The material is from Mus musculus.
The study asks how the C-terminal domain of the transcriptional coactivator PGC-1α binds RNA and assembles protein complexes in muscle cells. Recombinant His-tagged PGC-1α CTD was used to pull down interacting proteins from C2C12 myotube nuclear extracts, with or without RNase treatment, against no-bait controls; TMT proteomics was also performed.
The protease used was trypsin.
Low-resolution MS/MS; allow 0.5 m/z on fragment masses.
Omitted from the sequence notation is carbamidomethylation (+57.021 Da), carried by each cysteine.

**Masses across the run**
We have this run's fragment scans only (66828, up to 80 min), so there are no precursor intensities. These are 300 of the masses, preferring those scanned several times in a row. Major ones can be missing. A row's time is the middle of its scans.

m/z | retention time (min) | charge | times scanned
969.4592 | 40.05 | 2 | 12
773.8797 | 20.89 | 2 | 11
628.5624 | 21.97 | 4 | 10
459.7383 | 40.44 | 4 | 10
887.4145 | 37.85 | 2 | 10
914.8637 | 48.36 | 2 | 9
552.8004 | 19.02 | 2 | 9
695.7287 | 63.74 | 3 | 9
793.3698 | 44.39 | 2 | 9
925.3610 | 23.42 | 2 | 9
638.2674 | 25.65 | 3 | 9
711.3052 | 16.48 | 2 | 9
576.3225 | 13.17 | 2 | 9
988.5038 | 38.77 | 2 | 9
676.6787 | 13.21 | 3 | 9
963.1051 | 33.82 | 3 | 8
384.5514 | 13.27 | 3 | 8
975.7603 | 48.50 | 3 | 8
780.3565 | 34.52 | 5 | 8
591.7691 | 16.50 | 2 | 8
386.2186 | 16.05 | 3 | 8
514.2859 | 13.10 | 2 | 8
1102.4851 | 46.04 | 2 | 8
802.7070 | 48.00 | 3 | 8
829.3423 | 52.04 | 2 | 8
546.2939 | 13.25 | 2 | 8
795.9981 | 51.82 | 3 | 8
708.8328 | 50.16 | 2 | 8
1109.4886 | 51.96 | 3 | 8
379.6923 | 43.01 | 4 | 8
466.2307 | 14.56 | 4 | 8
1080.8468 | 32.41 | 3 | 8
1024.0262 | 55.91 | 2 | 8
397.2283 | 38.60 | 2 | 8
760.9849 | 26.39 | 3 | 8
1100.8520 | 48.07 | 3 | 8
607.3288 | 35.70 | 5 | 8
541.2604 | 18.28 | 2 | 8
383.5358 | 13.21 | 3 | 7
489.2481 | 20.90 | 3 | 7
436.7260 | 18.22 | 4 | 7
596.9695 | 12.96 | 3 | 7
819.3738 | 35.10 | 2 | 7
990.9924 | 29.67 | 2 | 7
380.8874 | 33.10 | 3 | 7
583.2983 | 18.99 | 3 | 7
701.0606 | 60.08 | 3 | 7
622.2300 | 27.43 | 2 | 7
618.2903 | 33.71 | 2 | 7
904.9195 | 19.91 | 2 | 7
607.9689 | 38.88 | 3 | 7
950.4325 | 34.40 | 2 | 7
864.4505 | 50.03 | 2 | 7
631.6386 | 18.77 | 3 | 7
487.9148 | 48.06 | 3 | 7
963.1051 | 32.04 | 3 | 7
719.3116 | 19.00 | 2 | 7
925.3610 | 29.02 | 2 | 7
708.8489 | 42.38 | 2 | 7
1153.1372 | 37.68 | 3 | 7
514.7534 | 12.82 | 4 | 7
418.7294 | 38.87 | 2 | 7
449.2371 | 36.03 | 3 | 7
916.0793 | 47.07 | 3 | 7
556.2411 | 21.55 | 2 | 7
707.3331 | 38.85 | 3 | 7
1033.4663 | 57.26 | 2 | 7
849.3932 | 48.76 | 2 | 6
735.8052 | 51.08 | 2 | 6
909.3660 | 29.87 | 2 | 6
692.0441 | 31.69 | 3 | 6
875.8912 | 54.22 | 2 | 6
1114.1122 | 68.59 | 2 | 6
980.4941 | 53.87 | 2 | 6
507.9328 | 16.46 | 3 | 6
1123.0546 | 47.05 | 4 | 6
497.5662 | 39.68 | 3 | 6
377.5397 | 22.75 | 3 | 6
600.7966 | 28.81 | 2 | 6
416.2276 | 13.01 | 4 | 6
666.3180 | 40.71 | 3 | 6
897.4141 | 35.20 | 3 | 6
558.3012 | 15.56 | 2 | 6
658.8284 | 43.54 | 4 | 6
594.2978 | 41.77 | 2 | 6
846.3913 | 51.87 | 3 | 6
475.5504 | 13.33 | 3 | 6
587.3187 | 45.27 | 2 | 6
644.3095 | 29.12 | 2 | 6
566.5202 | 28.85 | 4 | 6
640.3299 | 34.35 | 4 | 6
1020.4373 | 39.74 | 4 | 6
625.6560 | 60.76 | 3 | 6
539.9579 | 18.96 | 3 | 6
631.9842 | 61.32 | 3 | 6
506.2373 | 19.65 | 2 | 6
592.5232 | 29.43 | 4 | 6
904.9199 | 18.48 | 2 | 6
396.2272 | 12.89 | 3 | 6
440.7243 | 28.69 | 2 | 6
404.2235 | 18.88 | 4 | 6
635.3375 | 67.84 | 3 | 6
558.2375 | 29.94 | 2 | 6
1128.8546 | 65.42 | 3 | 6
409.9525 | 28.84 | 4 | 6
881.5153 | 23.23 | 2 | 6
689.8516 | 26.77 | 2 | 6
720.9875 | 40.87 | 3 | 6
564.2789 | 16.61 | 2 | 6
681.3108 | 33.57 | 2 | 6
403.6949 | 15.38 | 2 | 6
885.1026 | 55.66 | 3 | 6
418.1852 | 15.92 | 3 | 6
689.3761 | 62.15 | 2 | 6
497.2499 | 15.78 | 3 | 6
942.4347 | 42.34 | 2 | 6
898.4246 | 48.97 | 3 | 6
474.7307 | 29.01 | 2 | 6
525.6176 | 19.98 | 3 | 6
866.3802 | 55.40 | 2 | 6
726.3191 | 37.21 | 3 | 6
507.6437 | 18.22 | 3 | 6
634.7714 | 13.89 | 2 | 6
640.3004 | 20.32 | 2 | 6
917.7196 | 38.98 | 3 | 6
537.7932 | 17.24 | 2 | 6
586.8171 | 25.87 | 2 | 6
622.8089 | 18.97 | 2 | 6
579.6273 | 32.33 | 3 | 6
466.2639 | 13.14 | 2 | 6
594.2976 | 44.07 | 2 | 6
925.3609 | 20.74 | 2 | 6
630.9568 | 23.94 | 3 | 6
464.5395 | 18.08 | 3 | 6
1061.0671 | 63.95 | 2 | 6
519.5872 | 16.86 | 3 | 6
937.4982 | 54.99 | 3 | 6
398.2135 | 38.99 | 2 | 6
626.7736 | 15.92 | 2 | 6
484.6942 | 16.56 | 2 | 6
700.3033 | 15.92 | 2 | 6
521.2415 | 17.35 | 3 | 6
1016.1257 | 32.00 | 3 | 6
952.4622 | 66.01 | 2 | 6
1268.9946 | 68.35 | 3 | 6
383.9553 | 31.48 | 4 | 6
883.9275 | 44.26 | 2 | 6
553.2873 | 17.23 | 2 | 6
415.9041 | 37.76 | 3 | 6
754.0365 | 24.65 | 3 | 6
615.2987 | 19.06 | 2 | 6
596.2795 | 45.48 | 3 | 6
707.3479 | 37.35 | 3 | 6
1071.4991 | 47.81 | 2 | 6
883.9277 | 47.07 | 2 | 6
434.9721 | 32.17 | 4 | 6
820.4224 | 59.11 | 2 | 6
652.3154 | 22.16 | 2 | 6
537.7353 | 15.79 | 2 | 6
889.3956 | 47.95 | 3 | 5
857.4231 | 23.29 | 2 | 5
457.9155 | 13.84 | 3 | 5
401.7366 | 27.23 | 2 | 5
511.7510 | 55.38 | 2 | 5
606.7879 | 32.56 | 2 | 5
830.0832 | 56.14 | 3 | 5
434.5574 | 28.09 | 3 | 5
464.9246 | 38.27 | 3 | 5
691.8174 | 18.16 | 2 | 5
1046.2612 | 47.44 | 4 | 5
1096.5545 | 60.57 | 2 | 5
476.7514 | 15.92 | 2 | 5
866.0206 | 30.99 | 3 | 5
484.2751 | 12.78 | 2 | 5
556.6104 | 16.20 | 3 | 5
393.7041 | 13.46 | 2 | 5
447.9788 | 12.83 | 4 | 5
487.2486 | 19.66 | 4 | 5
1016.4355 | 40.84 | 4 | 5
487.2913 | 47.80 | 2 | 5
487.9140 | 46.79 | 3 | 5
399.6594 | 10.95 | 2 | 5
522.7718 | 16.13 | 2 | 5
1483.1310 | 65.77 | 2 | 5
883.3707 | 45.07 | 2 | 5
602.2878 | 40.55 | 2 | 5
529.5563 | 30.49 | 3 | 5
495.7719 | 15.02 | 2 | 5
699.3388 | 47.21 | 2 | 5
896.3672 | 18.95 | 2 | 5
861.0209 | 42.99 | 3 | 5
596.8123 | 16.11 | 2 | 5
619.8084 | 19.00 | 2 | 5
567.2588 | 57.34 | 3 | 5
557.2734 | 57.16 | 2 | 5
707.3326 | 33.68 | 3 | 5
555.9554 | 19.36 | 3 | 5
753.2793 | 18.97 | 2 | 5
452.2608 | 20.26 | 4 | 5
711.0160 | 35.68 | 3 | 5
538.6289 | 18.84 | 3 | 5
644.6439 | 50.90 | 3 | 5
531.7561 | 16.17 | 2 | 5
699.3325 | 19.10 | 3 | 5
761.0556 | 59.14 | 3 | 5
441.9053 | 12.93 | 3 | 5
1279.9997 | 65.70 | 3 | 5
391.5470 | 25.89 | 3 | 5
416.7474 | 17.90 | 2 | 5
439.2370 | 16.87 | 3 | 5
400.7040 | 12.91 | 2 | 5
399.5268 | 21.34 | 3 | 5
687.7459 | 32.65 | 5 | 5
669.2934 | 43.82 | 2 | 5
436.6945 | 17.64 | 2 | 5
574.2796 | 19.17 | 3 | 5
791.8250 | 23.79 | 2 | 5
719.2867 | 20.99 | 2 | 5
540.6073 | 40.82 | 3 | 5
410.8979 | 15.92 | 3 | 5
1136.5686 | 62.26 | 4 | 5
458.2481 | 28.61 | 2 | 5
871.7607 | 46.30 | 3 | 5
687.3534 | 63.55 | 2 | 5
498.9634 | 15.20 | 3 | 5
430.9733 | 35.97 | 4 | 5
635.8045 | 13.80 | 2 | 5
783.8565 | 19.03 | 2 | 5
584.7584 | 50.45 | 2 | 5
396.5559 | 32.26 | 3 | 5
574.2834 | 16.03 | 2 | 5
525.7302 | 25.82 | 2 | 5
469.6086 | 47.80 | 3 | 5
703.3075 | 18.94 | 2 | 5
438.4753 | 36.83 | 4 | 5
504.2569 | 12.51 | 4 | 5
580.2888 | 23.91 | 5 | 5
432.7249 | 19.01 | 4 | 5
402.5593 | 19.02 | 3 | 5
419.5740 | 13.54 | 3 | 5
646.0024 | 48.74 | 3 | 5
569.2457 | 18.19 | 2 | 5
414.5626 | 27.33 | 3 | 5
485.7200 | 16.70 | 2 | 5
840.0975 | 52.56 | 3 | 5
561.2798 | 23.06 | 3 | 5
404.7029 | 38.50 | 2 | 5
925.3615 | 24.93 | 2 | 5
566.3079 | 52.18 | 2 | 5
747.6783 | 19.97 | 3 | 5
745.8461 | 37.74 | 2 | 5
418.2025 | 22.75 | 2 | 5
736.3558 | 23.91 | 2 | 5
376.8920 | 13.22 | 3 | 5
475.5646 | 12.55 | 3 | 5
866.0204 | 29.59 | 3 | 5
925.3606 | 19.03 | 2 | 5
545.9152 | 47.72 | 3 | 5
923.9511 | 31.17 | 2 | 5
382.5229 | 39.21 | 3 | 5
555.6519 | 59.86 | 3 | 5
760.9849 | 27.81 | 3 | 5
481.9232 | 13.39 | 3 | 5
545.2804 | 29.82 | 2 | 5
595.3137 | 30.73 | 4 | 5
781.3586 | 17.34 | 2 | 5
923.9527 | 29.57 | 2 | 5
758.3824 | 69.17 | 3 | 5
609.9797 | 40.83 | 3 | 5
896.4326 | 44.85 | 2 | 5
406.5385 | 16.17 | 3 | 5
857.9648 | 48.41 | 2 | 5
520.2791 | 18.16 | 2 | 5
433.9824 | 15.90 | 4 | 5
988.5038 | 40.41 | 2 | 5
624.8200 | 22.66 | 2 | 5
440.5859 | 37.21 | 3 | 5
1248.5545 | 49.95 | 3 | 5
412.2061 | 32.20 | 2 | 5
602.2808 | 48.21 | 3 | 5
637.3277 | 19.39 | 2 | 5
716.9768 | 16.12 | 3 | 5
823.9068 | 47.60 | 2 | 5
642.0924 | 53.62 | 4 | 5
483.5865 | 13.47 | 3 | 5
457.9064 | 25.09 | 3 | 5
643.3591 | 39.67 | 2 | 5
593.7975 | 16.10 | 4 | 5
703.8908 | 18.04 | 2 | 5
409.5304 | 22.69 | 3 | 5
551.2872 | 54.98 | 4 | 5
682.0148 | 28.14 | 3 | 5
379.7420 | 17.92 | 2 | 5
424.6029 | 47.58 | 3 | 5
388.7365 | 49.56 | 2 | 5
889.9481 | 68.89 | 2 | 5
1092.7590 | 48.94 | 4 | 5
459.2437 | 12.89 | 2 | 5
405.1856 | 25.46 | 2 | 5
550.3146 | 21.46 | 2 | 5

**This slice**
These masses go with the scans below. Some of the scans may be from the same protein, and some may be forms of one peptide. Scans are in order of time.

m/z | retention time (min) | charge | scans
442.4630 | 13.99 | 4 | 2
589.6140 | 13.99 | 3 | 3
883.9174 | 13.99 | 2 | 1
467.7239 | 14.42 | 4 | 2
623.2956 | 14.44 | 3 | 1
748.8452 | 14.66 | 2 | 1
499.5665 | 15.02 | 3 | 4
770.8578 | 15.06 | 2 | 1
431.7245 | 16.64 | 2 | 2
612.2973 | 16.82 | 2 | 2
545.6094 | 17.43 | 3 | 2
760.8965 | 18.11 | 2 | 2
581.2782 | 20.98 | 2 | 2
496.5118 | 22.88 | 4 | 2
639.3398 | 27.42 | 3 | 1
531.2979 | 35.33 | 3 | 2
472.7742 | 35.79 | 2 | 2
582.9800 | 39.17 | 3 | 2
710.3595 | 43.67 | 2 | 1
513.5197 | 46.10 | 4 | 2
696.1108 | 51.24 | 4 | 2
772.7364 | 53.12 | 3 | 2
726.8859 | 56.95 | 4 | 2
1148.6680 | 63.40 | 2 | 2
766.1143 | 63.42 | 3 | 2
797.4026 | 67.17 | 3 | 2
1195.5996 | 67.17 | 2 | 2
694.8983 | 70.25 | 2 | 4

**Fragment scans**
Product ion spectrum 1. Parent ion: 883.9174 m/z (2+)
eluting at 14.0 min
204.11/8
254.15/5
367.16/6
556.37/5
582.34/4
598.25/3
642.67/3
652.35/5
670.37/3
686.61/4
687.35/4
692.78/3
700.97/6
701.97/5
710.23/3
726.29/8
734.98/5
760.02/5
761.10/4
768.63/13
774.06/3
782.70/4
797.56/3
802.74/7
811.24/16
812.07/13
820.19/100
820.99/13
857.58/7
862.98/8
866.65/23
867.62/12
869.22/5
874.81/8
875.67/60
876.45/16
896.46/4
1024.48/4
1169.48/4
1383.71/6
Rank 1: NRGNRGSGGGQGSTNYGK
Probability correct: 0.90
Source protein: Heterogeneous nuclear ribonucleoprotein A/B (Hnrnpab, Q99020)
Peak assignments: b17(2+) 811.24 | prec-H2O(2+) 874.81 | y7 726.29 | y2 204.11 | y3 367.16 | b15-NH3 1383.71 | b15(2+) 700.97 | b2-NH3 254.15 | y6-NH3 652.35 | y5 582.34 | b11-NH3 1024.48 | b10-NH3 896.46 | y13 1169.48 | b5 598.25

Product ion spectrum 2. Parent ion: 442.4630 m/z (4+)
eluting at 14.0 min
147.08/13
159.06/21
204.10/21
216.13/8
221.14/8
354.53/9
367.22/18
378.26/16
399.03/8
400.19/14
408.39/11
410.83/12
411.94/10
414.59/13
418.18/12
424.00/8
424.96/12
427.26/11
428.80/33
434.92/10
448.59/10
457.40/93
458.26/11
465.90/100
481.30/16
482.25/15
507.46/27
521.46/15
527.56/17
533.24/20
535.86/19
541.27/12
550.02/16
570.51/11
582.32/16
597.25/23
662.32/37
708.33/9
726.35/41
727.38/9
The same neutral mass as scan 1, in a different charge state and at about the same time. The peaks in common include that scan's y2, y3, y5 and y7.
Rank 1: NRGNRGSGGGQGSTNYGK
Probability correct: 0.99
Source protein: Heterogeneous nuclear ribonucleoprotein A/B (Hnrnpab, Q99020)
Peak assignments: b10(2+) 457.40 | y7 726.35 | b9(2+) 428.80 | y2 204.10 | y3 367.22 | b12(2+) 550.02 | y5 582.32 | y4 481.30 | b11(2+) 521.46 | b8(2+) 400.19 | y1 147.08 | y7 iso1 727.38 | y7-H2O 708.33

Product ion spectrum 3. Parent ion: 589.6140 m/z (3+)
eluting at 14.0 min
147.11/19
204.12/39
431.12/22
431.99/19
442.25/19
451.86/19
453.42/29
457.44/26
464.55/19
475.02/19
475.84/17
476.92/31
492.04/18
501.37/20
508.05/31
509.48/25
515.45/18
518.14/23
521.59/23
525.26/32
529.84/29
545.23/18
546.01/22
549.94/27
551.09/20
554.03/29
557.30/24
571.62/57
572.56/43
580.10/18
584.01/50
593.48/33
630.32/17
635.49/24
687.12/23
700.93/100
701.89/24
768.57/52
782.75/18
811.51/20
The same neutral mass as scan 2, in a different charge state and at about the same time. The peaks in common include scan 2's b10(2+), b11(2+), b12(2+), y1 and y2.
Rank 1: NRGNRGSGGGQGSTNYGK
Probability correct: 0.90
Source protein: Heterogeneous nuclear ribonucleoprotein A/B (Hnrnpab, Q99020)
Peak assignments: b15(2+) 700.93 | prec-H2O(3+) 584.01 | y2 204.12 | b13(2+) 593.48 | b12(2+) 549.94 | b10(2+) 457.44 | b11(2+) 521.59 | b4 442.25 | y1 147.11 | b16(2+) 782.75

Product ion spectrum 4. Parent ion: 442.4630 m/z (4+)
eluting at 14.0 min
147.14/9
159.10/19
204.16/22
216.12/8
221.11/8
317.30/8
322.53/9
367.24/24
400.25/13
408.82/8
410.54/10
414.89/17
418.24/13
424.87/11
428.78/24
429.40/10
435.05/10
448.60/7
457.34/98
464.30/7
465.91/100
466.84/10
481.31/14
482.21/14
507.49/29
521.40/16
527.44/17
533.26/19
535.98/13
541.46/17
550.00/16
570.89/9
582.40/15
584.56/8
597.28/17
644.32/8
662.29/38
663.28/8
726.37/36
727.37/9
The same precursor as scan 2 and at about the same time. Shared peaks include scan 2's b11(2+), b12(2+), y1, y2, y3, y4, y5 and y7.
Rank 1: NRGNRGSGGGQGSTNYGK
Probability correct: 0.99
Source protein: Heterogeneous nuclear ribonucleoprotein A/B (Hnrnpab, Q99020)
Peak assignments: b10(2+) 457.34 | y7 726.37 | y3 367.24 | b9(2+) 428.78 | y2 204.16 | b11(2+) 521.40 | b12(2+) 550.00 | y5 582.40 | y4 481.31 | b8(2+) 400.25 | y1 147.14 | y7 iso1 727.37 | y4-NH3 464.30

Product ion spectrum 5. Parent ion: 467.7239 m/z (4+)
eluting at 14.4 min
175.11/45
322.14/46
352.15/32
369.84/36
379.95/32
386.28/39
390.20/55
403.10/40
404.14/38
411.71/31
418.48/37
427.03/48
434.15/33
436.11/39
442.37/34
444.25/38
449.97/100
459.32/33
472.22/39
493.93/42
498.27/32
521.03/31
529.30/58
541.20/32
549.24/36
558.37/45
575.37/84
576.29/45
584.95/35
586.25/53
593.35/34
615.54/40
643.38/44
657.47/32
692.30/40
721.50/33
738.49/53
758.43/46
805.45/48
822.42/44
Rank 1: GNRGSGGGQGSTNYGKSQR
Probability correct: 0.99
Source protein: Heterogeneous nuclear ribonucleoprotein A/B (Hnrnpab, Q99020)
Peak assignments: y5 575.37 | b6 529.30 | y3 390.20 | y6 738.49 | b7 586.25 | b8(2+) 322.14 | y1 175.11 | b8 643.38 | b5 472.22 | b9(2+) 386.28 | y10(2+) 549.24 | y9(2+) 521.03

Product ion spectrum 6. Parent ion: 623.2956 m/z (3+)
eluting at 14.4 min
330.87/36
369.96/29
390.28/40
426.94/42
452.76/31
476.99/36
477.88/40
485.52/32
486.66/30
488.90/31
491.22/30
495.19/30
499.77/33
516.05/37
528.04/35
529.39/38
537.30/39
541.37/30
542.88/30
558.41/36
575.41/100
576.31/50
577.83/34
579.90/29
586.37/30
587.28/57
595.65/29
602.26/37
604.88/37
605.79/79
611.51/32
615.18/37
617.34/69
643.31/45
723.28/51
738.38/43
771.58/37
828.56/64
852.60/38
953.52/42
The same neutral mass as scan 5, in a different charge state and at about the same time. Recurring here: that scan's b6, b7, b8, y3, y5 and y6.
Rank 1: GNRGSGGGQGSTNYGKSQR
Probability correct: 0.99
Source protein: Heterogeneous nuclear ribonucleoprotein A/B (Hnrnpab, Q99020)
Peak assignments: y5 575.41 | b10 828.56 | y5 iso1 576.31 | b8 643.31 | y6 738.38 | y8 953.52 | y3 390.28 | b6 529.39 | y7 852.60 | b7 586.37 | y6(2+) 369.96

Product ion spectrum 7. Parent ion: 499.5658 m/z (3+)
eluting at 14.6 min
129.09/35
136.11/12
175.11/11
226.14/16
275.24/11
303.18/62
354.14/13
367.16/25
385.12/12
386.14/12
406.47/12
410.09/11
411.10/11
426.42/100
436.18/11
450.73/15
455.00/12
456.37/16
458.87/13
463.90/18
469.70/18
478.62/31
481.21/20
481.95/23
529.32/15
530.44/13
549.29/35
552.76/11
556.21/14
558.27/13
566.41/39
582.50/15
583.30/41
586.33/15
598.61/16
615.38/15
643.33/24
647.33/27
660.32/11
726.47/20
Relative to scan 1, the neutral mass is about 270.14 Da lighter. Shared peaks include that scan's y3, y5 and y7.
Rank 1: GNRGSGGGQGSTNYGK
Probability correct: 0.99
Source protein: Heterogeneous nuclear ribonucleoprotein A/B (Hnrnpab, Q99020)
Peak assignments: y1-H2O 129.09 | b14(2+) 647.33 | y3 367.16 | b8 643.33 | y4 481.21 | y7 726.47 | y9(2+) 456.37 | b6 529.32 | b7 586.33 | y5 582.50 | b9(2+) 386.14 | immonium Y 136.11 | b4 385.12

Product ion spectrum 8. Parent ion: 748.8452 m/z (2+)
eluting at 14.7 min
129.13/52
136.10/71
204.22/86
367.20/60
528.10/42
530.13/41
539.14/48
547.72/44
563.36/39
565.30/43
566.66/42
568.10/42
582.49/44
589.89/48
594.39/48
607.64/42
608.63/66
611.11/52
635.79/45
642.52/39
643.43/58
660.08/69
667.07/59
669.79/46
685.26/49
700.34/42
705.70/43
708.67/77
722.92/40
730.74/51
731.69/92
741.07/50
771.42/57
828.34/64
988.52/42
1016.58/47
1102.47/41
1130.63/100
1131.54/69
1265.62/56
Same neutral mass as scan 7, in a different charge state and at about the same time. The peaks in common include that scan's b8, y3 and y5.
Rank 1: GNRGSGGGQGSTNYGK
Probability correct: 0.90
Source protein: Heterogeneous nuclear ribonucleoprotein A/B (Hnrnpab, Q99020)
Peak assignments: b13 1130.63 | y2 204.22 | immonium Y 136.10 | b13 iso1 1131.54 | b10 828.34 | y3 367.20 | b8 643.43 | b9 771.42 | y1-H2O 129.13 | b12 1016.58 | y5 582.49

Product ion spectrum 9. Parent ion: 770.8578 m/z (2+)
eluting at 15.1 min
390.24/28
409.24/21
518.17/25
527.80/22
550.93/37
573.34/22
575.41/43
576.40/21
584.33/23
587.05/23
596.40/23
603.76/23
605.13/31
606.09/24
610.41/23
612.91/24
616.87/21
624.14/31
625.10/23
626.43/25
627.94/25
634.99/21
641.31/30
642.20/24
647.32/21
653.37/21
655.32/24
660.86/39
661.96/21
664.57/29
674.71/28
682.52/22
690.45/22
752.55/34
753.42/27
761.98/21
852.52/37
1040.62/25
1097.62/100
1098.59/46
Compared with scan 6, this peptide measures about 327.16 Da lighter. Shared peaks include that scan's y3, y5 and y7.
Rank 1: GSGGGQGSTNYGKSQR
Probability correct: 0.99
Source protein: Heterogeneous nuclear ribonucleoprotein A/B (Hnrnpab, Q99020)
Peak assignments: y10 1097.62 | y10 iso1 1098.59 | y5 575.41 | y7 852.52 | y3 390.24 | y9 1040.62 | prec-H2O(2+) 761.98 | y5 iso1 576.40

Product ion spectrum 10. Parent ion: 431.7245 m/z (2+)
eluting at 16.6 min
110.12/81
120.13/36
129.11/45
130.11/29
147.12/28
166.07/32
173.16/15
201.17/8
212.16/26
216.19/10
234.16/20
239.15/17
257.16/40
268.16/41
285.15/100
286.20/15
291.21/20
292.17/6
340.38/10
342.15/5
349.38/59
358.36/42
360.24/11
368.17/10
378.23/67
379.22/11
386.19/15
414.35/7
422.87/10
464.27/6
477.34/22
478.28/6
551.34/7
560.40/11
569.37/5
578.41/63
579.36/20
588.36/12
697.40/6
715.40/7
Rank 1: FHTVSGSK
Probability correct: 0.99
Source protein: Heterogeneous nuclear ribonucleoprotein A/B (Hnrnpab, Q99020)
Peak assignments: b2 285.15 | immonium H 110.12 | y4 378.23 | y6 578.41 | y1-H2O 129.11 | y7(2+) or a3 358.36 | a2 257.16 | y1 147.12 | y5 477.34 | y6 iso1 579.36 | y2 234.16 | y3 291.21 | y5(2+) 239.15 | b3 386.19 | y4 iso1 379.22 | y6-H2O 560.40 | y4-H2O 360.24 | y2-H2O 216.19 | b3-H2O 368.17 | prec-H2O(2+) 422.87 | y7 715.40 | y7-H2O 697.40 | y5 iso1 478.28

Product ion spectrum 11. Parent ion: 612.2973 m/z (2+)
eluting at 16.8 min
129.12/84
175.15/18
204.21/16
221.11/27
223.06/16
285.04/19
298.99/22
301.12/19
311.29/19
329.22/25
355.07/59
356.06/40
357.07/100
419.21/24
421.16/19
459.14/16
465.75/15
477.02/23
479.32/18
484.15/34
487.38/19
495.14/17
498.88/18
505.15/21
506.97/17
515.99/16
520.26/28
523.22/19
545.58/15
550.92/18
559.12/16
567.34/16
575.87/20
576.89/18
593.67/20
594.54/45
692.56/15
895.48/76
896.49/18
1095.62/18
Rank 1: KAEPYDTSQGK
Probability correct: 0.99
Source protein: Serine/threonine-protein kinase tousled-like 2 (Tlk2, O55047)
Peak assignments: y1-H2O 129.12 | y8 895.48 | y5 520.26 | b3 329.22 | y4 419.21 | a3 301.12 | b3-H2O 311.29 | y8 iso1 896.49 | y10 1095.62 | y2 204.21

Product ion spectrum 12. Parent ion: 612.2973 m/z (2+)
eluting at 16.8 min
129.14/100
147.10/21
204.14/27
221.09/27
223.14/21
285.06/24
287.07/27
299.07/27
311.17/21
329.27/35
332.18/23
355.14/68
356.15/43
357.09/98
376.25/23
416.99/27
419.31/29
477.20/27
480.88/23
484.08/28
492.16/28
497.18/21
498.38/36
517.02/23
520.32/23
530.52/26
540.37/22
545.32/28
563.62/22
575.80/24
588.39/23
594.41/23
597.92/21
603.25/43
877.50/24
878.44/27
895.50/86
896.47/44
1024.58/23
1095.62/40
Same precursor as scan 11 and at about the same time. The peaks in common include scan 11's b3, y2, y4, y5, y8 and y10.
Rank 1: KAEPYDTSQGK
Probability correct: 0.99
Source protein: Serine/threonine-protein kinase tousled-like 2 (Tlk2, O55047)
Peak assignments: y1-H2O 129.14 | y8 895.50 | y8 iso1 896.47 | prec-H2O(2+) 603.25 | y10 1095.62 | b3 329.27 | y4 419.31 | y8-NH3 878.44 | y2 204.14 | y8-H2O 877.50 | y9 1024.58 | y5 520.32 | y3 332.18 | b3-H2O 311.17 | y1 147.10

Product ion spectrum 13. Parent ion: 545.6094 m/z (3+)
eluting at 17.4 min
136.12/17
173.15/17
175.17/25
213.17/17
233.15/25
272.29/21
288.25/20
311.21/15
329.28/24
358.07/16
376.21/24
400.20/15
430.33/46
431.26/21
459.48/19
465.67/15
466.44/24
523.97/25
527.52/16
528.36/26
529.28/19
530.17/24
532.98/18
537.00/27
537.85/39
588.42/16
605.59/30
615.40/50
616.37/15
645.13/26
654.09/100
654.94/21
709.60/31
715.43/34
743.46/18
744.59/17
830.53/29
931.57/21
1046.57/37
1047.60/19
Compared with scan 11, this peptide measures about 411.23 Da heavier. Recurring here: scan 11's b3. Moved by the same mass: scan 11's y2 to 615.40 (y6 here), y4 to 830.53 (y8 here), y5 to 931.57 (y9 here).
Rank 1: KAEPYDTSQGKGTPR
Probability correct: 0.99
Source protein: Serine/threonine-protein kinase tousled-like 2 (Tlk2, O55047)
Peak assignments: y12(2+) 654.09 | y6 615.40 | y4 430.33 | y10 1046.57 | y13-H2O(2+) 709.60 | y11(2+) 605.59 | y8 830.53 | y1 175.17 | y10(2+) 523.97 | y9(2+) 466.44 | b3 329.28 | y2 272.29 | y9 931.57 | y10 iso1 1047.60 | y7 743.46 | immonium Y 136.12 | y6 iso1 616.37 | b3-H2O 311.21

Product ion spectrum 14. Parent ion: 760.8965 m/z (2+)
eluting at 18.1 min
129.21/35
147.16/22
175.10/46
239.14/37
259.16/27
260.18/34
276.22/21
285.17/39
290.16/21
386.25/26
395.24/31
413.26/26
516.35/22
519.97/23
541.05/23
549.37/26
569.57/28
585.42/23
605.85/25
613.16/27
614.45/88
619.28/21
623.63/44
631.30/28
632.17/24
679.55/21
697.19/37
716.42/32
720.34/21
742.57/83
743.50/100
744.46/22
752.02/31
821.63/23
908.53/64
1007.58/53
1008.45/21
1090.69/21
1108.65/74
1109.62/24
Rank 1: KFHTVSGSKCEIK
Probability correct: 0.99
Source protein: Heterogeneous nuclear ribonucleoprotein A/B (Hnrnpab, Q99020)
Peak assignments: y10 1108.65 | y8 908.53 | y9 1007.58 | y11(2+) 623.63 | y12(2+) 697.19 | y1-H2O 129.21 | y2 260.18 | b3-H2O 395.24 | prec-H2O(2+) 752.02 | b2-NH3 259.16 | y4 549.37 | b3 413.26 | y10 iso1 1109.62 | a5 585.42 | y7 821.63 | y1 147.16 | y9 iso1 1008.45 | b2 276.22 | y10-H2O 1090.69

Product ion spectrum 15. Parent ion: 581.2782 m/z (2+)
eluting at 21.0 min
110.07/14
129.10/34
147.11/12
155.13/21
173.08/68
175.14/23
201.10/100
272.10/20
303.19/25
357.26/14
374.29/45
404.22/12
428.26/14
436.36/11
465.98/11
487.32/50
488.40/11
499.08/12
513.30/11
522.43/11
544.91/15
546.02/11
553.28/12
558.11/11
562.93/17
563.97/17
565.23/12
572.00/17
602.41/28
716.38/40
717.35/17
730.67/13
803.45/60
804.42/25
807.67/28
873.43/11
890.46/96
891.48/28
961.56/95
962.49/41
Rank 1: AEASSNDIAGAR
Probability correct: 0.99
Source protein: Protein capicua homolog (Cic, Q924A2)
Peak assignments: b2 201.10 | y9 890.46 | y10 961.56 | a2 173.08 | y8 803.45 | y5 487.32 | y4 374.29 | y10 iso1 962.49 | y7 716.38 | y9 iso1 891.48 | y6 602.41 | y8 iso1 804.42 | y3 303.19 | y1 175.14 | b3 272.10 | y7 iso1 717.35 | y4-NH3 357.26 | b5-H2O 428.26 | y5 iso1 488.40 | y9-NH3 873.43

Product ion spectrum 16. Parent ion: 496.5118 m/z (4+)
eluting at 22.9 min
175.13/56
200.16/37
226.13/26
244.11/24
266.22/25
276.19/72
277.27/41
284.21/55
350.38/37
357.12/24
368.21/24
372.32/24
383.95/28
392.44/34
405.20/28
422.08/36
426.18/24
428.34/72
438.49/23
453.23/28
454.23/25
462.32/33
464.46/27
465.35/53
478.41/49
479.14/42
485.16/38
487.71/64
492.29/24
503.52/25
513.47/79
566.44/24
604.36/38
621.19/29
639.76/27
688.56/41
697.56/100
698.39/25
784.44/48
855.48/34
Rank 1: SSSEAKPASLGLAGGHKETR
Probability correct: 0.90
Source protein: Protein capicua homolog (Cic, Q924A2)
Peak assignments: y14(2+) 697.56 | y10(2+) 513.47 | y8(2+) 428.34 | y2 276.19 | y1 or b2 175.13 | y14(3+) 465.35 | y7 784.44 | y8 855.48 | b5 462.32 | y3 405.20 | prec-H2O(4+) 492.29 | b3-H2O 244.11

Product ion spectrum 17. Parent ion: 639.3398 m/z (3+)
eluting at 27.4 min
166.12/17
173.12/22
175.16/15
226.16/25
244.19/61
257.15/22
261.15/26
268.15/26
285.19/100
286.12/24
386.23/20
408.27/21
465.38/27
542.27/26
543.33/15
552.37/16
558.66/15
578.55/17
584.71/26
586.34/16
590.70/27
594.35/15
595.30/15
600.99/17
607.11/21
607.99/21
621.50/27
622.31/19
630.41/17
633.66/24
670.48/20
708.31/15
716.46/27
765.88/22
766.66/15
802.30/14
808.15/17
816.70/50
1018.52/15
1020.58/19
Compared with scan 10, the neutral mass is about 1053.56 Da heavier. Shared peaks include that scan's b2 and b3. Moved by the same mass, divided by the ion's charge: scan 10's y5(2+) to 765.88 (y14(2+) here).
Rank 1: FHTVSGSKCEIKVAQPK
Probability correct: 0.90
Source protein: Heterogeneous nuclear ribonucleoprotein A/B (Hnrnpab, Q99020)
Peak assignments: b2 285.19 | y2 244.19 | y15(2+) 816.70 | y16(3+) or b16(3+) 590.70 | b7 or y13(2+) 716.46 | y5 542.27 | y2-H2O 226.16 | prec-H2O(3+) 633.66 | a2 257.15 | y14(2+) 765.88 | b3 386.23 | y6 670.48 | y10(2+) 600.99

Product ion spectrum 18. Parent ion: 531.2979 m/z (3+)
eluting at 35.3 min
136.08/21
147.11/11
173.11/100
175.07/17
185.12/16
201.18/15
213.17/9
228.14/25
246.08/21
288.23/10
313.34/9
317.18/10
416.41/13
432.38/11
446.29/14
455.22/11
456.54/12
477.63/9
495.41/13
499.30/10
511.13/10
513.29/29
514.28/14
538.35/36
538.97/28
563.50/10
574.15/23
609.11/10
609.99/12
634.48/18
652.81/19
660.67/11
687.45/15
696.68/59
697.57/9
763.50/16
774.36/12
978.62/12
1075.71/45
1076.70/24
Rank 1: SISSAAPSKEAFKIR
Probability correct: 0.99
Source protein: Caveolae-associated protein 4 (Cavin4, A2AMM0)
Peak assignments: a2 173.11 | y13(2+) 696.68 | y9 1075.71 | y9(2+) 538.35 | y9 iso1 1076.70 | y10(2+) 574.15 | b13(2+) or y12(2+) 652.81 | y5 634.48 | y1 175.07 | y6 763.50 | b2 201.18 | y13-H2O(2+) 687.45 | b5 or y7(2+) 446.29 | y3 416.41 | y8 978.62 | b6-H2O 499.30 | y2 or b3 288.23 | y4 563.50

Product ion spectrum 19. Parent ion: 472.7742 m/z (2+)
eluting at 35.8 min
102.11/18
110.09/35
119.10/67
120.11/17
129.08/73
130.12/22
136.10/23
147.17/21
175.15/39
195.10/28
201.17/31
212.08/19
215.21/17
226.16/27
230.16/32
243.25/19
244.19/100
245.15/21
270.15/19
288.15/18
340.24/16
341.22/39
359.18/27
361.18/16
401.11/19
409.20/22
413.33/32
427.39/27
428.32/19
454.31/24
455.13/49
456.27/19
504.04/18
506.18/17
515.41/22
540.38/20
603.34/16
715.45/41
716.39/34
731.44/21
Rank 1: TQSLSALPK
Probability correct: 0.99
Source protein: Protein capicua homolog (Cic, Q924A2)
Peak assignments: y2 244.19 | y1-H2O 129.08 | y7 715.45 | b2 230.16 | y2-H2O 226.16 | y5 515.41 | y1 147.17 | y4 428.32 | b2-H2O 212.08 | y3-NH3 340.24

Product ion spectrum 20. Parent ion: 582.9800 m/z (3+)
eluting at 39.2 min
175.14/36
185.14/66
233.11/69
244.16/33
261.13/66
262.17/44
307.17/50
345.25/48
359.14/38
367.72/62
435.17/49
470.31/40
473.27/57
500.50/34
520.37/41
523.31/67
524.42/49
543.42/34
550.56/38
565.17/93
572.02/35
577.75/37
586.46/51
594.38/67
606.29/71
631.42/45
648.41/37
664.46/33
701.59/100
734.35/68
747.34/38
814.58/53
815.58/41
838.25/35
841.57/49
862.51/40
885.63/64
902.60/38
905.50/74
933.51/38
Rank 1: RYDGNQQALDLKGLR
Probability correct: 0.99
Source protein: Nuclear RNA export factor 1 (Nxf1, Q99JX7)
Peak assignments: y6 701.59 | b5 606.29 | b6 734.35 | y8 885.63 | b6(2+) 367.72 | y4 473.27 | y7 814.58 | y5 586.46 | b3 435.17 | y3 345.25 | b8 933.51 | y1 175.14

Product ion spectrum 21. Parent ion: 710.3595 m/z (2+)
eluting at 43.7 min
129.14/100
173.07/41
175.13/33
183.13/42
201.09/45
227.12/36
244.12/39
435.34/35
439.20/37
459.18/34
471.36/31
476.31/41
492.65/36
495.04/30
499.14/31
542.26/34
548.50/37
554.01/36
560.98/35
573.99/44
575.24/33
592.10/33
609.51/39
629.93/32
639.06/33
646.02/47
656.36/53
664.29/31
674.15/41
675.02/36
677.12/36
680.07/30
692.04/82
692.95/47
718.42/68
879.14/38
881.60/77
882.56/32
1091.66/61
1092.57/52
Rank 1: AEQPLYGLDGSAAK
Probability correct: 0.90
Source protein: Serine/threonine-protein kinase tousled-like 2 (Tlk2, O55047)
Peak assignments: y1-H2O 129.14 | y9 881.60 | y8 718.42 | y11 1091.66 | y11 iso1 1092.57 | b2 201.09 | b2-H2O 183.13 | a2 173.07 | y6 548.50 | y9 iso1 882.56

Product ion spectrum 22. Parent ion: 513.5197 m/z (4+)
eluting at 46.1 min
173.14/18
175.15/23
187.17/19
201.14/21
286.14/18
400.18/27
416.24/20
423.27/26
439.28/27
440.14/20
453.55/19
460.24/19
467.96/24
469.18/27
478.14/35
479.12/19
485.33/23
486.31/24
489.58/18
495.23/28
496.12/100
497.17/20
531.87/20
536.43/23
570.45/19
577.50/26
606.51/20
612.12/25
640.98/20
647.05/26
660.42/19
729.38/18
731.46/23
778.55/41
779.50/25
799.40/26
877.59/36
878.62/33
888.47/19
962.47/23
Rank 1: LSQSHSNTGYVVNKLFEK
Probability correct: 0.99
Source protein: Caveolae-associated protein 4 (Cavin4, A2AMM0)
Peak assignments: y6 778.55 | y7 877.59 | y7(2+) 439.28 | y3 423.27 | y17(3+) 647.05 | y6 iso1 779.50 | y4 536.43 | b2 201.14 | b4 416.24 | y9(2+) 570.45 | b16(2+) 888.47 | a2 173.14

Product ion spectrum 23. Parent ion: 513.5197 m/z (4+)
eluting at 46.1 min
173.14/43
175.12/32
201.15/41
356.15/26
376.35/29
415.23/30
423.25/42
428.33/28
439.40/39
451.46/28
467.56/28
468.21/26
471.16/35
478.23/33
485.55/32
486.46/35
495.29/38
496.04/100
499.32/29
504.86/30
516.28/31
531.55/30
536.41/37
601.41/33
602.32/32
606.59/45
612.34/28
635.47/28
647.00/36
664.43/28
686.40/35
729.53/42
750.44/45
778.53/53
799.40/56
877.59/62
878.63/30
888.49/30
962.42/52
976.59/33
Same precursor as scan 22 and at about the same time. Recurring here: scan 22's b2, b16(2+), y3, y4, y6, y7, y7(2+) and y17(3+).
Rank 1: LSQSHSNTGYVVNKLFEK
Probability correct: 0.99
Source protein: Caveolae-associated protein 4 (Cavin4, A2AMM0)
Peak assignments: y7 877.59 | y6 778.53 | a2 173.14 | y3 423.25 | b2 201.15 | y7(2+) 439.40 | y4 536.41 | y17(3+) 647.00 | y8 976.59 | b16(2+) 888.49 | y7 iso1 878.63 | y5 664.43 | b8(2+) 428.33 | a6 612.34

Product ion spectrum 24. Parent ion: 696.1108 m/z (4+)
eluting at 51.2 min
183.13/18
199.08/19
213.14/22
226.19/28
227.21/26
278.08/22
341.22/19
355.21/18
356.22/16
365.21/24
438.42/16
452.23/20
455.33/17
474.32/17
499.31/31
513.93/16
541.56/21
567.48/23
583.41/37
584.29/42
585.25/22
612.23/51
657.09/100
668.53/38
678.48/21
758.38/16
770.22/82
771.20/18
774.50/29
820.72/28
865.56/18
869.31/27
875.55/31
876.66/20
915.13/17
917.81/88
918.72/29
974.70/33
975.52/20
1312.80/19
Rank 1: GGYSPQEGGDPPTPEPLKVTFKPQVR
Probability correct: 0.90
Source protein: Caveolae-associated protein 4 (Cavin4, A2AMM0)
Peak assignments: y11(2+) 657.09 | y16(2+) 917.81 | y13(2+) 770.22 | y16(3+) 612.23 | y8 974.70 | y7 875.55 | y4 499.31 | y6 774.50 | y14(2+) 820.72 | y15(2+) 869.31 | b4 365.21 | b3 278.08 | y7 iso1 876.66 | y8 iso1 975.52 | y11 1312.80 | b4(2+) 183.13 | b8-H2O 758.38 | y13(3+) 513.93 | y7(2+) 438.42

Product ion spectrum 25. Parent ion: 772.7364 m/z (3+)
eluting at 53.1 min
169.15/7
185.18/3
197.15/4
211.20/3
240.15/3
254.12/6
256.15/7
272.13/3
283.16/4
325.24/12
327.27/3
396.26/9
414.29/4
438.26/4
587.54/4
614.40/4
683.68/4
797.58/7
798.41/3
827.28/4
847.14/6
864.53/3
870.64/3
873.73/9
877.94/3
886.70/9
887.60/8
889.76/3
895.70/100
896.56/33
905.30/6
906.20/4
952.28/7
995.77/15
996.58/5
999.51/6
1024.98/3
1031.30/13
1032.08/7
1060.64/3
Rank 1: AAIASIPVGSFESGTTGRPGSTPR
Probability correct: 0.90
Source protein: Protein capicua homolog (Cic, Q924A2)
Peak assignments: y18(2+) 895.70 | y20(2+) 995.77 | y21(2+) 1031.30 | y18-H2O(2+) 886.70 | b5-H2O 396.26 | y19(2+) 952.28 | b3 256.15 | y16(2+) 797.58 | y2-H2O 254.12 | y17(2+) 847.14 | y6 614.40 | y12(2+) 587.54 | b5 414.29 | y2 272.13 | b4 327.27

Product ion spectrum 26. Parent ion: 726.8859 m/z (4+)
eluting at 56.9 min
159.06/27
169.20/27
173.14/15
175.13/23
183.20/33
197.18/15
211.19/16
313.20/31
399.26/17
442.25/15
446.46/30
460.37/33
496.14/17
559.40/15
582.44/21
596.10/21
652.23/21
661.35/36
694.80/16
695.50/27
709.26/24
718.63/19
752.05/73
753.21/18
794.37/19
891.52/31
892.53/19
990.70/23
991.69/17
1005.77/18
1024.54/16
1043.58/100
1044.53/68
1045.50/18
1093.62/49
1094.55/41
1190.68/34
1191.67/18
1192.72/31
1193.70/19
Rank 1: DSPVIVRNPDVPLPSKFPGEVGTAGEAR
Probability correct: 0.90
Source protein: Protein capicua homolog (Cic, Q924A2)
Peak assignments: y11 1043.58 | y15(2+) 752.05 | y11 iso1 1044.53 | b10 1093.62 | b10 iso1 1094.55 | y7 661.35 | y12 1190.68 | b11 1192.72 | y1 175.13 | y12(2+) 596.10 | b15(2+) 794.37 | b11 iso1 1193.70 | y12 iso1 1191.67 | b4 399.26

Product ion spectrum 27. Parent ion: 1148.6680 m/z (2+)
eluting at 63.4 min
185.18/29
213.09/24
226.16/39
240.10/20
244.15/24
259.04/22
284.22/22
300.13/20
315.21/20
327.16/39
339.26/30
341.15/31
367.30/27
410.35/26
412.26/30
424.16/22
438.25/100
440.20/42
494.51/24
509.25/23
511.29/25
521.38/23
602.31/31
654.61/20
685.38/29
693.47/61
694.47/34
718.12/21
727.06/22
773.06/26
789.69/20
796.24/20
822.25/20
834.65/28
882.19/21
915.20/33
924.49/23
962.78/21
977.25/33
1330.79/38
Rank 1: VLAATAPTAGIPILQSVPSAPPPK
Probability correct: 0.90
Source protein: Protein capicua homolog (Cic, Q924A2)
Peak assignments: y4 438.25 | y7 693.47 | a4 327.16 | y2-H2O 226.16 | y13 1330.79 | y7 iso1 694.47 | y3 341.15 | a2 185.18 | b2 213.09 | y2 244.15 | y5 or b6-H2O 509.25 | b3 284.22 | y20-H2O(2+) 962.78

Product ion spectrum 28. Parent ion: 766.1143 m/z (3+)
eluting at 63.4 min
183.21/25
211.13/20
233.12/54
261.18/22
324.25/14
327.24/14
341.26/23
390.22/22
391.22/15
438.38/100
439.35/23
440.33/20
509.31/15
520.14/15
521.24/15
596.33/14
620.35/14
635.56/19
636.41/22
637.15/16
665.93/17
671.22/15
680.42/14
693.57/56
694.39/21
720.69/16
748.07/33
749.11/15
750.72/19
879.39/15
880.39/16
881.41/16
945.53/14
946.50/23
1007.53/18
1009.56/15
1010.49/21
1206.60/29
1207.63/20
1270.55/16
The same neutral mass as scan 27, at another charge and at about the same time. Shared peaks include that scan's y3, y4 and y7.
Rank 1: VLAATAPTAGIPILQSVPSAPPPK
Probability correct: 0.90
Source protein: Protein capicua homolog (Cic, Q924A2)
Peak assignments: y4 438.38 | y7 693.57 | y4 iso1 439.35 | y3 341.26 | b14-H2O(2+) 636.41 | y7 iso1 694.39 | y10 1007.53 | y13(2+) 665.93 | y9 879.39 | y5 509.31 | y3-NH3 324.25 | a4 327.24 | y6 596.33

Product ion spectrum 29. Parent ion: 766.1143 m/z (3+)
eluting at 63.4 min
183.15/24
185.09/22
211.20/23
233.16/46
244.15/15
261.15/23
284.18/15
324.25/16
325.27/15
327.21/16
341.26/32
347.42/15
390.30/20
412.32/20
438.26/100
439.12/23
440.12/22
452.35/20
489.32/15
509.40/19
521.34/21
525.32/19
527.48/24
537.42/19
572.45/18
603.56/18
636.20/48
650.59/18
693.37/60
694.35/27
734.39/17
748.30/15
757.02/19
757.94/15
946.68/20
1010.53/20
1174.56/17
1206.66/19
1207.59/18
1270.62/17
Same precursor as scan 28 and at about the same time. Recurring here: scan 28's y3, y4, y5 and y7.
Rank 1: VLAATAPTAGIPILQSVPSAPPPK
Probability correct: 0.90
Source protein: Protein capicua homolog (Cic, Q924A2)
Peak assignments: y4 438.26 | y7 693.37 | b14-H2O(2+) 636.20 | y3 341.26 | y7 iso1 694.35 | b6 527.48 | y4 iso1 439.12 | a2 185.09 | y5 509.40 | y3-NH3 324.25 | a4 327.21 | y7(2+) 347.42 | y2 244.15 | b3 284.18

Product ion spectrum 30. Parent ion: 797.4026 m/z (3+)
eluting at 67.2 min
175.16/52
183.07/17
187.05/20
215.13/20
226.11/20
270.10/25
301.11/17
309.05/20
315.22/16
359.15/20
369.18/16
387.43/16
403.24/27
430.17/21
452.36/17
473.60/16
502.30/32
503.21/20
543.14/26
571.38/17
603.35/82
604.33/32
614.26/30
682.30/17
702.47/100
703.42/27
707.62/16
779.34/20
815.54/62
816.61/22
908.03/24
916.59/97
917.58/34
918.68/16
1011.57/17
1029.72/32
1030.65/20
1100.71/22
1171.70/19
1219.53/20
Rank 1: LSSVTEDEDQDAALTIVTVLDR
Probability correct: 0.99
Source protein: Caveolae-associated protein 4 (Cavin4, A2AMM0)
Peak assignments: y6 702.47 | y8 916.59 | y5 603.35 | y7 815.54 | y1 175.16 | y8 iso1 917.58 | y4 502.30 | y5 iso1 604.33 | y9 1029.72 | y3 403.24 | y6 iso1 703.42 | b3-H2O 270.10 | y10 1100.71 | y7 iso1 816.61 | b15-H2O(2+) 779.34 | b11 1219.53 | y9 iso1 1030.65 | y11 1171.70 | b2-H2O 183.07 | y9-H2O 1011.57 | b4-H2O 369.18

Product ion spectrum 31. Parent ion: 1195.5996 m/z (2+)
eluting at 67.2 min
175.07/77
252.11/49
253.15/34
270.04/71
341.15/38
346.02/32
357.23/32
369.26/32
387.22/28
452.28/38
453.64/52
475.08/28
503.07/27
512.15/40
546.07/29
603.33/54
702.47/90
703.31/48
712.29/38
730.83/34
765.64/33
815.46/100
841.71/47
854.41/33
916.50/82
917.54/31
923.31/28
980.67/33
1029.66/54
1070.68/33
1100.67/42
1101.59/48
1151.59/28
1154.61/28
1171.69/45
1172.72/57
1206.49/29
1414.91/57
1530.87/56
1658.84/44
Same neutral mass as scan 30, at another charge and at about the same time. Recurring here: that scan's y1, y5, y6, y7, y8, y9, y10 and y11.
Rank 1: LSSVTEDEDQDAALTIVTVLDR
Probability correct: 0.99
Source protein: Caveolae-associated protein 4 (Cavin4, A2AMM0)
Peak assignments: y7 815.46 | y6 702.47 | y8 916.50 | y1 175.07 | b3-H2O 270.04 | y13 1414.91 | y9 1029.66 | y5 603.33 | y6 iso1 703.31 | y11 1171.69 | y15 1658.84 | y10 1100.67 | y14(2+) 765.64 | b4-H2O 369.26 | y8 iso1 917.54 | b4 387.22 | y11-NH3 1154.61

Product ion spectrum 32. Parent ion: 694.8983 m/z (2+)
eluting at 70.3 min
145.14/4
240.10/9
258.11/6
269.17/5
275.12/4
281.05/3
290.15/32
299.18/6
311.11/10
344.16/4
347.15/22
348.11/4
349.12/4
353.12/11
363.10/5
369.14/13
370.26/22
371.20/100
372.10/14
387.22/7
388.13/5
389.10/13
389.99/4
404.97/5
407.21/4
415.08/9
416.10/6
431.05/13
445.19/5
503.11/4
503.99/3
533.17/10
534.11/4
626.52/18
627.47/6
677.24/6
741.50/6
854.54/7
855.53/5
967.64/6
Rank 1: no peptide assigned

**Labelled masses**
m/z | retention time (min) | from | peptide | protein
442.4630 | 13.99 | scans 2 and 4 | NRGNRGSGGGQGSTNYGK | Hnrnpab
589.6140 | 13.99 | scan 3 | NRGNRGSGGGQGSTNYGK | Hnrnpab
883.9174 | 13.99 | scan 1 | NRGNRGSGGGQGSTNYGK | Hnrnpab
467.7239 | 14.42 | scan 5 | GNRGSGGGQGSTNYGKSQR | Hnrnpab
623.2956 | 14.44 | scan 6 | GNRGSGGGQGSTNYGKSQR | Hnrnpab
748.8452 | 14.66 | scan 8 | GNRGSGGGQGSTNYGK | Hnrnpab
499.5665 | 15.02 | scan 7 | GNRGSGGGQGSTNYGK | Hnrnpab
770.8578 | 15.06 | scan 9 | GSGGGQGSTNYGKSQR | Hnrnpab
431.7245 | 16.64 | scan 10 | FHTVSGSK | Hnrnpab
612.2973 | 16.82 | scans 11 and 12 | KAEPYDTSQGK | Tlk2
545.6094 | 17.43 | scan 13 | KAEPYDTSQGKGTPR | Tlk2
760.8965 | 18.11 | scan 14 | KFHTVSGSKCEIK | Hnrnpab
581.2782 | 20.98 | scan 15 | AEASSNDIAGAR | Cic
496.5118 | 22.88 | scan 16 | SSSEAKPASLGLAGGHKETR | Cic
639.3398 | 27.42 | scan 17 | FHTVSGSKCEIKVAQPK | Hnrnpab
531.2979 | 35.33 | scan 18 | SISSAAPSKEAFKIR | Cavin4
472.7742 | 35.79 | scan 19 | TQSLSALPK | Cic
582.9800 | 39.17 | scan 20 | RYDGNQQALDLKGLR | Nxf1
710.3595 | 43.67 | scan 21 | AEQPLYGLDGSAAK | Tlk2
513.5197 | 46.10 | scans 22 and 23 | LSQSHSNTGYVVNKLFEK | Cavin4
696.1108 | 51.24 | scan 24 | GGYSPQEGGDPPTPEPLKVTFKPQVR | Cavin4
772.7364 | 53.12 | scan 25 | AAIASIPVGSFESGTTGRPGSTPR | Cic
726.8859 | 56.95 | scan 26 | DSPVIVRNPDVPLPSKFPGEVGTAGEAR | Cic
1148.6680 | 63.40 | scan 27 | VLAATAPTAGIPILQSVPSAPPPK | Cic
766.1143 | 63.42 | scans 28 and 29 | VLAATAPTAGIPILQSVPSAPPPK | Cic
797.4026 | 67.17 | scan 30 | LSSVTEDEDQDAALTIVTVLDR | Cavin4
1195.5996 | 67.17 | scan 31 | LSSVTEDEDQDAALTIVTVLDR | Cavin4
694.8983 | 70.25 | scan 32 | unassigned | -

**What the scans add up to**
- Scans 1, 2, 3, 4, 5, 6, 7, 8, 9, 10, 14 and 17: 7 peptides of Heterogeneous nuclear ribonucleoprotein A/B (Hnrnpab, Q99020). These scans cover residues 220-237 and 254-274 of its 285 residues.
- Scans 11, 12, 13 and 21: 3 peptides of Serine/threonine-protein kinase tousled-like 2 (Tlk2, O55047). These scans cover residues 66-80 and 92-105 of its 718 residues.
- Scans 15, 16, 19, 25, 26, 27, 28 and 29: 6 peptides of Protein capicua homolog (Cic, Q924A2). These scans cover residues 806-833, 1078-1086, 1184-1203, 1601-1612, 1781-1804 and 2084-2107 of its 2510 residues.
- Scans 18, 22, 23, 24, 30 and 31: 4 peptides of Caveolae-associated protein 4 (Cavin4, A2AMM0). These scans cover residues 18-39, 75-92, 257-271 and 322-347 of its 362 residues.